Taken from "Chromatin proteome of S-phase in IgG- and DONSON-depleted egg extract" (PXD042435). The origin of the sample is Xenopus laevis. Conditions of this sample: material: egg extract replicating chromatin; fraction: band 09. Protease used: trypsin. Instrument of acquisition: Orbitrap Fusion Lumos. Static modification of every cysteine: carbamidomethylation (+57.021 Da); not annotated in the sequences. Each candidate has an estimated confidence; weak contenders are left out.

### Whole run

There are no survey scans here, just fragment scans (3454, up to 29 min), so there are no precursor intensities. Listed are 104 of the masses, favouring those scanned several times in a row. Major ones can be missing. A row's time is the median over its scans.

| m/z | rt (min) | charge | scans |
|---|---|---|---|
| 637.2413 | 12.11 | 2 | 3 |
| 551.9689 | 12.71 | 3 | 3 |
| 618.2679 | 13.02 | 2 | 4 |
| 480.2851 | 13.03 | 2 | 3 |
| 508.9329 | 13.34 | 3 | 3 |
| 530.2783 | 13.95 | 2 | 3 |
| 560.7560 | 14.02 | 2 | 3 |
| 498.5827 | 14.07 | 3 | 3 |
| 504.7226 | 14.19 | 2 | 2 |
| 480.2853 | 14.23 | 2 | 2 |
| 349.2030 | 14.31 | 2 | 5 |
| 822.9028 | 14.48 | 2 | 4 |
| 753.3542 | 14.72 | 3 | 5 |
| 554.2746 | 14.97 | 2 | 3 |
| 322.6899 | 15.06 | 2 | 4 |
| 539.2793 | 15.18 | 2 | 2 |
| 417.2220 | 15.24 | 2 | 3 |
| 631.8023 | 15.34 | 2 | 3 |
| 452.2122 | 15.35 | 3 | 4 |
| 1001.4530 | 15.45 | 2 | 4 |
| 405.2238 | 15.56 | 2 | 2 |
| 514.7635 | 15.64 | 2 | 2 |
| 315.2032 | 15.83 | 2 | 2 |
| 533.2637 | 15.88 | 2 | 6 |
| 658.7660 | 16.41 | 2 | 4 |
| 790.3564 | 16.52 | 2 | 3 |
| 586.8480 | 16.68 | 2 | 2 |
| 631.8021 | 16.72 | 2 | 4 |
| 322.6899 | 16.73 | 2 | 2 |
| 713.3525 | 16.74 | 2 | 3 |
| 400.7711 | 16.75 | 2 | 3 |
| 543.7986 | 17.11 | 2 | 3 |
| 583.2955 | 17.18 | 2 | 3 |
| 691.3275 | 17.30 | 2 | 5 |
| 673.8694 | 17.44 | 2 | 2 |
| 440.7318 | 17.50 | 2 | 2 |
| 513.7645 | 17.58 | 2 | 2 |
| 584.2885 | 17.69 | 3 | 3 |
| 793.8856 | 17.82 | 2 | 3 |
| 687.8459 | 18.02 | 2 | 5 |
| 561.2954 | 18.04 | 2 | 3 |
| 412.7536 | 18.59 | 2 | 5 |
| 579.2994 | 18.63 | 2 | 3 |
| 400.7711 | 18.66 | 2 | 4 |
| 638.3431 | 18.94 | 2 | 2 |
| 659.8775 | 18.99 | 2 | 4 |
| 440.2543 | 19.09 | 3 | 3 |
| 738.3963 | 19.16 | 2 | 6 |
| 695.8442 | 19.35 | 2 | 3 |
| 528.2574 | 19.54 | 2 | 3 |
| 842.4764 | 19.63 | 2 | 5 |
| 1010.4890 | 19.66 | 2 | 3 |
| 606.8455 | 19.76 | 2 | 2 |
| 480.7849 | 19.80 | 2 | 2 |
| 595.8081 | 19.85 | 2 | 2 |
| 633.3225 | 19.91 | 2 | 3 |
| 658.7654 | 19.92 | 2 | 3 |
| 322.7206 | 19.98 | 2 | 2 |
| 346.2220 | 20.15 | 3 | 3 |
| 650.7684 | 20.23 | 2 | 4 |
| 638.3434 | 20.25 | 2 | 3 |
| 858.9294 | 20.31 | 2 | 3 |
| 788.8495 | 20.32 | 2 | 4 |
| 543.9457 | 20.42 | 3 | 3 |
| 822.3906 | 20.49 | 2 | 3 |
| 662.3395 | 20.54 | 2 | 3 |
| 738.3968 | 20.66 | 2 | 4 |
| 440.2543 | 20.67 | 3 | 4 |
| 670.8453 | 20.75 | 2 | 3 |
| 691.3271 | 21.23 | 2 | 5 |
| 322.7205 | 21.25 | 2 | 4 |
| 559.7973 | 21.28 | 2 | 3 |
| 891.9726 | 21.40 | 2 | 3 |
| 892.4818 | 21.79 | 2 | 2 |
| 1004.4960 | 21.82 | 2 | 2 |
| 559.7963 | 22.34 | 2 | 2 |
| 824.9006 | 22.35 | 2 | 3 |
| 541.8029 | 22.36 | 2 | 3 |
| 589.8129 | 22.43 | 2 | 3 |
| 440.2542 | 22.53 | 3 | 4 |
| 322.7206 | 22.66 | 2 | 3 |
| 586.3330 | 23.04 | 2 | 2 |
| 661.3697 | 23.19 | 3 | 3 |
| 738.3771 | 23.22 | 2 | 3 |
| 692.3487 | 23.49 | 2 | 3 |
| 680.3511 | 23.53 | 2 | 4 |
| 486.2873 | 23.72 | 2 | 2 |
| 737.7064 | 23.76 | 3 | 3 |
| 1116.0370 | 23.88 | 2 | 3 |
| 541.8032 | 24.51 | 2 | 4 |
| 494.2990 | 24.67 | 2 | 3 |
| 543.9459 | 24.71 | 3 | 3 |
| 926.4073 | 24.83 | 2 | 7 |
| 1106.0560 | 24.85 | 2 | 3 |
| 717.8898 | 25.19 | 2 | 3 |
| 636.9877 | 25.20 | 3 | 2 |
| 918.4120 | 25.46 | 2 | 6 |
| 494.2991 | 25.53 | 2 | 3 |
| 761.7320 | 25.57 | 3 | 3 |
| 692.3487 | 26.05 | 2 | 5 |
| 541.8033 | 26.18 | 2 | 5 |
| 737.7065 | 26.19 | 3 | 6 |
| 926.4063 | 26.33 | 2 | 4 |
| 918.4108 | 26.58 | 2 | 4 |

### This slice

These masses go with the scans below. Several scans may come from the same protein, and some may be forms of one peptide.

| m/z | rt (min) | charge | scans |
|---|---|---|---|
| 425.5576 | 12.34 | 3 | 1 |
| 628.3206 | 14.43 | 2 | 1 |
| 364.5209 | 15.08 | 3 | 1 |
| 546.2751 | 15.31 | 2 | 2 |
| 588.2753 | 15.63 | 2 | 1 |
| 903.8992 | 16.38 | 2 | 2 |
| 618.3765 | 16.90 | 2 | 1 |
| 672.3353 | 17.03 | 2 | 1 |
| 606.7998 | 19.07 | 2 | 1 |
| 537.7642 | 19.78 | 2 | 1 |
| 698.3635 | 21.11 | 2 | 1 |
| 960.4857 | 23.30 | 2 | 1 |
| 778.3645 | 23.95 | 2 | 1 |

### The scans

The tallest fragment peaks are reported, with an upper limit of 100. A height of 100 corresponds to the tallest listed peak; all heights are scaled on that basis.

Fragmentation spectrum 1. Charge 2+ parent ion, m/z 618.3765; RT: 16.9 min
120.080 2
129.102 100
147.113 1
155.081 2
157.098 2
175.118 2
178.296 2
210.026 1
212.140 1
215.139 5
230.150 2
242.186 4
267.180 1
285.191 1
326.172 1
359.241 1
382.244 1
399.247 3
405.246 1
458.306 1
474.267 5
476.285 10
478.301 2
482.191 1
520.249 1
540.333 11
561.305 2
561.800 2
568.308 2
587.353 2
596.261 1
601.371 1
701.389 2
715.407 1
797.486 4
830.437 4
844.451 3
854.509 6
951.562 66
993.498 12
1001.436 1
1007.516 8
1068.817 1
Top candidate: GVKPGPILPTTR (confidence 0.99)
Source protein: ELK4, ETS transcription factor S homeolog isoform X1 (elk4.S, A0A8J1MC10)
Annotation:
129.10 → a(2)
155.08 → int(PG)
157.10 → b(2)
175.12 → y(1)
267.18 → b(3)-H2O
285.19 → b(3)
382.24 → b(4)
399.25 → y(7)^2+
474.27 → y(4)
476.29 → y(9)^2+
478.30 → int(PGPIL)
540.33 → y(10)^2+
587.35 → y(5)
797.49 → y(7)
854.51 → y(8)
951.56 → y(9)
Likely co-fragmented peptide: TKYENELALR, 2+, precursor 618.83. Ions: b(2) 230.15, y(3) 359.24, y(6) 715.41, y(7) 844.45, y(8) 1007.52

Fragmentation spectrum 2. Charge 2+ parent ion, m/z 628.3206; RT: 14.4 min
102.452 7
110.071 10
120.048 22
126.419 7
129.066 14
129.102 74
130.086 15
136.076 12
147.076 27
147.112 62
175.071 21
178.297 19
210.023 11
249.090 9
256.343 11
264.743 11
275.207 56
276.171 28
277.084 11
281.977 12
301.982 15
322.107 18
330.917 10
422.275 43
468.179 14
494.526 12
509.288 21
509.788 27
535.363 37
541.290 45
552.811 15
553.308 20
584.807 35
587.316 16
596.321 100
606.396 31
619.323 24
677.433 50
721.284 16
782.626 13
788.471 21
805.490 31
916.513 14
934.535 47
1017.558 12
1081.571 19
Top candidate: SSM[Oxidation]EQAALFKK (confidence 0.99)
Source protein: ELK4, ETS transcription factor S homeolog isoform X1 (elk4.S, A0A8J1MC10)
Annotation:
129.10 → y(1)-H2O
130.09 → y(1)-NH3
147.08 → a(2)
147.11 → y(1)
175.07 → b(2)
249.09 → int(M[Oxidation]E-CO)
275.21 → y(2)
276.17 → int(FK)
277.08 → int(M[Oxidation]E)
322.11 → b(3)
422.28 → y(3)
509.29 → y(9)-CH4SO^2+
535.36 → y(4)
541.29 → y(9)^2+
584.81 → y(10)^2+
596.32 → p-CH4SO^2+
606.40 → y(5)
619.32 → p-H2O^2+
677.43 → y(6)
721.28 → b(7)
788.47 → y(7)-NH3
805.49 → y(7)
934.54 → y(8)
1081.57 → y(9)

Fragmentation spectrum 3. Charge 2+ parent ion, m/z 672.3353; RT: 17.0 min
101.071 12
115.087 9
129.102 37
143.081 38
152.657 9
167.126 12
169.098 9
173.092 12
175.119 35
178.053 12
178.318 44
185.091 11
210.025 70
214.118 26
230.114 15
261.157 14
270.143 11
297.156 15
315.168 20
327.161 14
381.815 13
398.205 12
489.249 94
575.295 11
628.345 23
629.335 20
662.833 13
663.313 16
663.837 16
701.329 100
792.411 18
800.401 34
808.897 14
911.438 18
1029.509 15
Top candidate: AAATTQVPDPMNK (confidence 0.99)
Source protein: Zona pellucida sperm-binding protein 3 (zp3.S, Q91728)
Annotation:
101.07 → Imm-Q
115.09 → a(2)
129.10 → y(1)-H2O
143.08 → b(2)
173.09 → int(AT)
214.12 → b(3)
230.11 → int(TQ)
261.16 → y(2)
297.16 → b(4)-H2O
315.17 → b(4)
398.21 → b(5)-H2O
489.25 → y(4)
701.33 → y(6)
800.40 → y(7)
911.44 → y(8)-NH3
1029.51 → y(9)

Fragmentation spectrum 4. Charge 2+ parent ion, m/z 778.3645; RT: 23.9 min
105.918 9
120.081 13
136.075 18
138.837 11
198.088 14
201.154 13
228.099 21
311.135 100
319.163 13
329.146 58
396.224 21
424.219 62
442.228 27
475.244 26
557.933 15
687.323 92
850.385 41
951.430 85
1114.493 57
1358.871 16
Top candidate: [Acetyl]-AGGTLYTYPDNWR (confidence 0.99)
Source protein: p47 (eef1g.L, Q7SZ09) (or a close relative)
Annotation:
136.08 → Imm-Y
228.10 → b(3)
311.14 → b(4)-H2O
329.15 → b(4)
424.22 → b(5)-H2O
442.23 → b(5)
475.24 → y(3)
687.32 → y(5)
850.39 → y(6)
951.43 → y(7)
1114.49 → y(8)

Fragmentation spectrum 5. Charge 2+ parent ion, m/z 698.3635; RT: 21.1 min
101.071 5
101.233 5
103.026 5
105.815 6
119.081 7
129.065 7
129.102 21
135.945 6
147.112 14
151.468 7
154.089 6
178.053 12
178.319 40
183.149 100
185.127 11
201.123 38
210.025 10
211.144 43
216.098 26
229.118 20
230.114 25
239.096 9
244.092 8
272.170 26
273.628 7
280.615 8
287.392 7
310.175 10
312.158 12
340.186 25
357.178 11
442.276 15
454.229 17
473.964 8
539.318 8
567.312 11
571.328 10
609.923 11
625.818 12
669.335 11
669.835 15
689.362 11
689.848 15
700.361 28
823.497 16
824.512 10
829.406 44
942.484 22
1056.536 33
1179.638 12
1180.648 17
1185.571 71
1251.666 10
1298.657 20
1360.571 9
Top candidate: PLENLEEEGLPR (confidence 0.90)
Source protein: a variant or close relative of 26S proteasome non-ATPase regulatory subunit 6 (psmd6.S, Q5XGT1)
Annotation:
183.15 → a(2)
211.14 → b(2)
216.10 → int(EN-CO)
244.09 → int(EN)
272.17 → y(2)
340.19 → b(3)
357.18 → int(LEN)
442.28 → y(4)
454.23 → b(4)
539.32 → a(5)
567.31 → b(5)
689.85 → p-NH3^2+
700.36 → y(6)
829.41 → y(7)
942.48 → y(8)
1056.54 → y(9)
1185.57 → y(10)
1298.66 → y(11)

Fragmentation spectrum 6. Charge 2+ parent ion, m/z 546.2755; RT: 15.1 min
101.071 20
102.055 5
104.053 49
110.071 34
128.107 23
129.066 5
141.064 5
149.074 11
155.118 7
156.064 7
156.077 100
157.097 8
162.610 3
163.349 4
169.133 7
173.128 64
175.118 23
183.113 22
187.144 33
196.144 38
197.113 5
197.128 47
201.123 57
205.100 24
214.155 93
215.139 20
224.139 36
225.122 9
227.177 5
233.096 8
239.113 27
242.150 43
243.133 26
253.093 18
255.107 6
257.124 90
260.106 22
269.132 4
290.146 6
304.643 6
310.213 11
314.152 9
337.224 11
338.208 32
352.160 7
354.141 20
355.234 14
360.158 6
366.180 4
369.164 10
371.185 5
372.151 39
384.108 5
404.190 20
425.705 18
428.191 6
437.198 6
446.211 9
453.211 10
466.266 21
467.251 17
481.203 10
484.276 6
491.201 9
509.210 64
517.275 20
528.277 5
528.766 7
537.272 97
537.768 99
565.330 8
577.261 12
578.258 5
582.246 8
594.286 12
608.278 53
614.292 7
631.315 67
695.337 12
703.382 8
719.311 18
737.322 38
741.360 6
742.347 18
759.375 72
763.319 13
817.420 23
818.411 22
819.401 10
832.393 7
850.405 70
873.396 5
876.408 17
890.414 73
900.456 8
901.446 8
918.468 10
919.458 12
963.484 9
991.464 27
Top candidate: QLLEVHDTH (confidence 0.99)
Source protein: Keratin, type I cytoskeletal 19 (krt19.S, A0A8J0TY67) (or a close relative)
Annotation:
101.07 → a(1)
102.06 → Imm-E
110.07 → Imm-H
156.08 → y(1)
214.16 → a(2)
215.14 → int(LE-CO)
224.14 → b(2)-H2O
225.12 → b(2)-NH3
227.18 → int(LL)
239.11 → y(2)-H2O
242.15 → b(2)
243.13 → int(LE)
253.09 → int(HD)
255.11 → y(4)^2+
257.12 → y(2)
304.64 → y(5)^2+
337.22 → b(3)-H2O
338.21 → b(3)-NH3
352.16 → int(VHD)
354.14 → y(3)-H2O
355.23 → b(3)
360.16 → y(6)-H2O^2+
366.18 → int(EVH)
369.16 → y(6)^2+
372.15 → y(3)
425.71 → y(7)^2+
453.21 → int(VHDT)
466.27 → b(4)-H2O
467.25 → b(4)-NH3
481.20 → int(EVHD)
484.28 → b(4)
491.20 → y(4)-H2O
509.21 → y(4)
537.27 → p-H2O^2+
537.77 → p-NH3^2+
565.33 → b(5)-H2O
608.28 → y(5)
703.38 → b(6)-NH3
719.31 → y(6)-H2O
737.32 → y(6)
817.42 → b(7)-H2O
818.41 → b(7)-NH3
832.39 → y(7)-H2O
850.41 → y(7)
918.47 → b(8)-H2O
919.46 → b(8)-NH3
963.48 → y(8)
Likely co-fragmented peptide: VTMQNLNDR, 2+, precursor 545.77. Ions: y(1) 175.12, b(2) 201.12, y(2) 290.15, y(3) 404.19, y(4) 517.28, y(5) 631.32, y(6) 759.38, y(7) 890.41, y(8) 991.46

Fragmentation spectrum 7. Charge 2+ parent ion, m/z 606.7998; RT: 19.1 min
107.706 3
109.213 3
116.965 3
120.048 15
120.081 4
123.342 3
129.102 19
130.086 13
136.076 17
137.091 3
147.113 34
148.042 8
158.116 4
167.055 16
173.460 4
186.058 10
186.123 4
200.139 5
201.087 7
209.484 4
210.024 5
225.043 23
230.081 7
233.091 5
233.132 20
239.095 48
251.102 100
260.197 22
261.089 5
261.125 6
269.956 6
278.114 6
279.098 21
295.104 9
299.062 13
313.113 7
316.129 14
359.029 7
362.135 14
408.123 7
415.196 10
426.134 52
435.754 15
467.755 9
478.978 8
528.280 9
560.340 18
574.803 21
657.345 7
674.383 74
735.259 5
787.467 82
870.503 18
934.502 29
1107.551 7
Top candidate: DYM[Oxidation]INSNVIK (confidence 0.99)
Source protein: Uroplakin 1A L homeolog isoform X1 (upk1a.L, A0A1L8FPJ0)
Annotation:
129.10 → y(1)-H2O
130.09 → y(1)-NH3
136.08 → Imm-Y
147.11 → y(1)
233.13 → int(M[Oxidation]I-CO)
251.10 → a(2)
260.20 → y(2)
261.09 → b(2)-H2O
261.13 → int(M[Oxidation]I)
279.10 → b(2)
362.14 → b(3)-CH4SO
408.12 → b(3)-H2O
415.20 → int(NSNV)
426.13 → b(3)
435.75 → y(8)-CH4SO^2+
467.76 → y(8)^2+
560.34 → y(5)
574.80 → p-CH4SO^2+
674.38 → y(6)
787.47 → y(7)
870.50 → y(8)-CH4SO
934.50 → y(8)

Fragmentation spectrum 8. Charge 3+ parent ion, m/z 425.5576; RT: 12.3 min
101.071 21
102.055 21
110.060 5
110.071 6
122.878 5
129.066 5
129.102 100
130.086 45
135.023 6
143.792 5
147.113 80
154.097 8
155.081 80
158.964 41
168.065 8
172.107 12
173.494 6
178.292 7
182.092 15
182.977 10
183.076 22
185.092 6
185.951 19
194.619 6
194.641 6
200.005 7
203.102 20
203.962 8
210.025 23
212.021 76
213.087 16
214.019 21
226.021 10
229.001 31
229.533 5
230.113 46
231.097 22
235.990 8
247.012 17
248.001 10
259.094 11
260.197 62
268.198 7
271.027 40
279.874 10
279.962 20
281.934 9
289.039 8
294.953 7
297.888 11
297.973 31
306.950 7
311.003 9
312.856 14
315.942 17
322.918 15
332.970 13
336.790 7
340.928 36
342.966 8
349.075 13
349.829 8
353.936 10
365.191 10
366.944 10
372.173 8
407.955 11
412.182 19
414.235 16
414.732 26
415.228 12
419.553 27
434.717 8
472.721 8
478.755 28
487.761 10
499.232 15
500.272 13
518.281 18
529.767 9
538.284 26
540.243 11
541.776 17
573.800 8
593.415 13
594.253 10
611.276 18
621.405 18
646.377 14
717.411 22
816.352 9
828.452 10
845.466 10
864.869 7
Top candidate: QATEQAKEEIK (confidence 0.99)
Source protein: p47 (eef1g.L, Q7SZ09)
Annotation:
101.07 → a(1)
102.06 → Imm-E
129.10 → y(1)-H2O
130.09 → y(1)-NH3
147.11 → y(1)
172.11 → a(2)
182.09 → b(2)-H2O
183.08 → b(2)-NH3
260.20 → y(2)
372.17 → int(EEI)
412.18 → b(4)-H2O
414.24 → y(7)-H2O^2+
419.55 → p-H2O^3+
478.76 → y(8)-H2O^2+
487.76 → y(8)^2+
499.23 → b(9)-H2O^2+
500.27 → y(4)-H2O
518.28 → y(4)
529.77 → y(9)-NH3^2+
538.28 → y(9)^2+
540.24 → b(5)-H2O
573.80 → y(10)^2+
611.28 → b(6)-H2O
646.38 → y(5)
717.41 → y(6)
828.45 → y(7)-NH3
845.47 → y(7)

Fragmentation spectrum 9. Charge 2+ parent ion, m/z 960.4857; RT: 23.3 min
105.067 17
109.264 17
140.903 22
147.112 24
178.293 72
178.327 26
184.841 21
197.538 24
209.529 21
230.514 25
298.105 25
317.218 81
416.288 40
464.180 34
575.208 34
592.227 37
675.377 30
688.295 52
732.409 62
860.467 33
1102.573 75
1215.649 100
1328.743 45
Top candidate: DSNFQIINQQGCVVGLK (confidence 0.99)
Source protein: Uroplakin 1A L homeolog isoform X1 (upk1a.L, A0A1L8FPJ0)
Annotation:
147.11 → y(1)
317.22 → y(3)
416.29 → y(4)
464.18 → b(4)
575.21 → b(5)-NH3
592.23 → b(5)
675.38 → y(6)
688.30 → b(6)-NH3
732.41 → y(7)
860.47 → y(8)
1102.57 → y(10)
1215.65 → y(11)
1328.74 → y(12)

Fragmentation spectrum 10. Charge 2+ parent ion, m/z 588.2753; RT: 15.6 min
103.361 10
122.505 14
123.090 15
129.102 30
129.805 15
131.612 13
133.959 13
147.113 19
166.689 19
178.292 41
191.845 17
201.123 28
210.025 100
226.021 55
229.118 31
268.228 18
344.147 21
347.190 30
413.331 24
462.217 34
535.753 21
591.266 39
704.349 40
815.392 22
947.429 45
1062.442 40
Top candidate: LDDQLEDAEK (confidence 0.99)
Source protein: 26S proteasome non-ATPase regulatory subunit 6 (psmd6.S, Q5XGT1)
Annotation:
129.10 → y(1)-H2O
147.11 → y(1)
201.12 → a(2)
229.12 → b(2)
344.15 → b(3)
347.19 → y(3)
462.22 → y(4)
591.27 → y(5)
704.35 → y(6)
815.39 → y(7)-NH3
947.43 → y(8)
1062.44 → y(9)

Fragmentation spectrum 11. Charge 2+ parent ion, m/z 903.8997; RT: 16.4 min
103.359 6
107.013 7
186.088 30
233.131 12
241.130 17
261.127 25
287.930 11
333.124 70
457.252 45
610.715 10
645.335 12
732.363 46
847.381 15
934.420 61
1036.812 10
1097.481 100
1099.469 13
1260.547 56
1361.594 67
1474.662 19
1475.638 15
Top candidate: GQM[Oxidation]LTYYSDSSTPQGR (confidence 0.99)
Source protein: Uroplakin 1A L homeolog isoform X1 (upk1a.L, A0A1L8FPJ0)
Annotation:
186.09 → b(2)
233.13 → int(M[Oxidation]L-CO)
261.13 → int(M[Oxidation]L)
333.12 → b(3)
457.25 → y(4)
645.34 → y(6)
732.36 → y(7)
847.38 → y(8)
934.42 → y(9)
1097.48 → y(10)
1260.55 → y(11)
1361.59 → y(12)
1474.66 → y(13)

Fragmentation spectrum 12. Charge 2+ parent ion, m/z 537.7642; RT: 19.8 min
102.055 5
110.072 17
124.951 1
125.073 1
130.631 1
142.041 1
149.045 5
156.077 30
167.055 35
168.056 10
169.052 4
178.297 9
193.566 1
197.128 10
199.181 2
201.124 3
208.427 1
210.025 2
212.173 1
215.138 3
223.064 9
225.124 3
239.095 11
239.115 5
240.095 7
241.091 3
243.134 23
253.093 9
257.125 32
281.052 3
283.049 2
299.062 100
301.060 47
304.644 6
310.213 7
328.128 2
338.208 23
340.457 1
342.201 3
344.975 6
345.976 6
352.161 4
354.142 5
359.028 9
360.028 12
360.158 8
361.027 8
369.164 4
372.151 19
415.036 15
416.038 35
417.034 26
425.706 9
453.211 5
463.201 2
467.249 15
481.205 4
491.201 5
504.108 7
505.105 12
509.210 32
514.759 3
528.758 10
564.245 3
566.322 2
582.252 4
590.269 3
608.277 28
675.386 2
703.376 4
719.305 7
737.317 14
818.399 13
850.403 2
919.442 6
Compared with scan 6, the neutral mass is about 17.02 Da lighter. Shared peaks include that scan's y(3), y(4), y(5), y(5)^2+, y(6), y(6)^2+, y(7) and y(7)^2+. Moved by the same mass: that scan's b(2) to 225.12, b(3) to 338.21, b(4) to 467.25.
Top candidate: [Gln->pyro-Glu]-QLLEVHDTH (confidence 0.99)
Source protein: Keratin, type I cytoskeletal 19 (krt19.S, A0A8J0TY67) (or a close relative)
Annotation:
102.06 → Imm-E
110.07 → Imm-H
156.08 → y(1)
197.13 → a(2)
215.14 → int(LE-CO)
225.12 → b(2)
239.12 → y(2)-H2O
243.13 → int(LE)
253.09 → int(HD)
257.13 → y(2)
304.64 → y(5)^2+
310.21 → a(3)
338.21 → b(3)
342.20 → int(LEV)
352.16 → int(VHD)
354.14 → y(3)-H2O
360.16 → y(6)-H2O^2+
369.16 → y(6)^2+
372.15 → y(3)
425.71 → y(7)^2+
453.21 → int(VHDT)
467.25 → b(4)
481.21 → int(EVHD)
491.20 → y(4)-H2O
509.21 → y(4)
528.76 → p-H2O^2+
566.32 → b(5)
590.27 → y(5)-H2O
608.28 → y(5)
675.39 → a(6)
703.38 → b(6)
719.31 → y(6)-H2O
737.32 → y(6)
818.40 → b(7)
850.40 → y(7)
919.44 → b(8)

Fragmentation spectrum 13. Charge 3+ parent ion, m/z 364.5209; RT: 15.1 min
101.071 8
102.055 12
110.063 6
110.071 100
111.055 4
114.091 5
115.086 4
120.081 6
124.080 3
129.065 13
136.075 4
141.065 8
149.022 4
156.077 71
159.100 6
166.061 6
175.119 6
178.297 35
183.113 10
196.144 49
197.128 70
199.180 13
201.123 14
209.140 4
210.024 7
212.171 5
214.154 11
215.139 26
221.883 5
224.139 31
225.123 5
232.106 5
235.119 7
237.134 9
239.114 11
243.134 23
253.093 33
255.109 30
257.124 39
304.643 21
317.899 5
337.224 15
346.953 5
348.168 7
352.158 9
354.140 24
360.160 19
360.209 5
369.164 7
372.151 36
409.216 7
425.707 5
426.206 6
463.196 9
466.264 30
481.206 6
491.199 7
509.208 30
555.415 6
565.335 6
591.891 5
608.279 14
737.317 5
Same neutral mass as scan 6, in a different charge state and at about the same time. Recurring here: that scan's y(3), y(4), y(4)^2+, y(5), y(5)^2+, y(6), y(6)^2+ and y(7)^2+.
Top candidate: QLLEVHDTH (confidence 0.99)
Source protein: Keratin, type I cytoskeletal 19 (krt19.S, A0A8J0TY67) (or a close relative)
Annotation:
101.07 → a(1)
102.06 → Imm-E
110.07 → Imm-H
129.07 → y(2)^2+
156.08 → y(1)
209.14 → int(VH-CO)
214.15 → a(2)
215.14 → int(LE-CO)
224.14 → b(2)-H2O
225.12 → b(2)-NH3
237.13 → int(VH)
239.11 → y(2)-H2O
243.13 → int(LE)
253.09 → int(HD)
255.11 → y(4)^2+
257.12 → y(2)
304.64 → y(5)^2+
337.22 → b(3)-H2O
352.16 → int(VHD)
354.14 → y(3)-H2O
360.16 → y(6)-H2O^2+
369.16 → y(6)^2+
372.15 → y(3)
409.22 → b(7)-H2O^2+
425.71 → y(7)^2+
426.21 → y(7)^2+ 13C
466.26 → b(4)-H2O
481.21 → int(EVHD)
491.20 → y(4)-H2O
509.21 → y(4)
565.34 → b(5)-H2O
608.28 → y(5)
737.32 → y(6)

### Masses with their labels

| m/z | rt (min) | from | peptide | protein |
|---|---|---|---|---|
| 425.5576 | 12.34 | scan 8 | QATEQAKEEIK | eef1g.L |
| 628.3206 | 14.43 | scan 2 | SSM[Oxidation]EQAALFKK | elk4.S |
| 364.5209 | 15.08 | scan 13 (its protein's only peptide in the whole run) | QLLEVHDTH | krt19.S (or a close relative) (rests on one peptide) |
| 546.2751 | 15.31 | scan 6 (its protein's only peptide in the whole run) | QLLEVHDTH | krt19.S (or a close relative) (rests on one peptide) |
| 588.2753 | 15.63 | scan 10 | LDDQLEDAEK | psmd6.S |
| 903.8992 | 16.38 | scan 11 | GQM[Oxidation]LTYYSDSSTPQGR | upk1a.L |
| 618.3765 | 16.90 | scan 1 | GVKPGPILPTTR | elk4.S |
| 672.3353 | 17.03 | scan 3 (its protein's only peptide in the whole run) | AAATTQVPDPMNK | zp3.S (rests on one peptide) |
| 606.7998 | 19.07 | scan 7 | DYM[Oxidation]INSNVIK | upk1a.L |
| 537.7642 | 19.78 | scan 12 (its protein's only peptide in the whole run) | [Gln->pyro-Glu]-QLLEVHDTH | krt19.S (or a close relative) (rests on one peptide) |
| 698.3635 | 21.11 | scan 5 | PLENLEEEGLPR | a variant or close relative of psmd6.S |
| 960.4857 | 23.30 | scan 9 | DSNFQIINQQGCVVGLK | upk1a.L |
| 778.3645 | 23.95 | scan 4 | [Acetyl]-AGGTLYTYPDNWR | eef1g.L (or a close relative) |

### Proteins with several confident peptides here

- Scans 1 and 2: 2 peptides of ELK4, ETS transcription factor S homeolog isoform X1 (elk4.S, A0A8J1MC10). These scans cover residues 368-379 and 503-513 of its 660 residues.
- Scans 4 and 8: 2 peptides of p47 (eef1g.L, Q7SZ09). These scans cover residues 2-14 and 126-136 of its 436 residues. 1 of the peptides could also come from a close relative.
- Scans 5 and 10: 2 peptides of 26S proteasome non-ATPase regulatory subunit 6 (psmd6.S, Q5XGT1) or of its close relatives.
- Scans 7, 9 and 11: 3 peptides of Uroplakin 1A L homeolog isoform X1 (upk1a.L, A0A1L8FPJ0). These scans cover residues 112-137 and 187-203 of its 252 residues.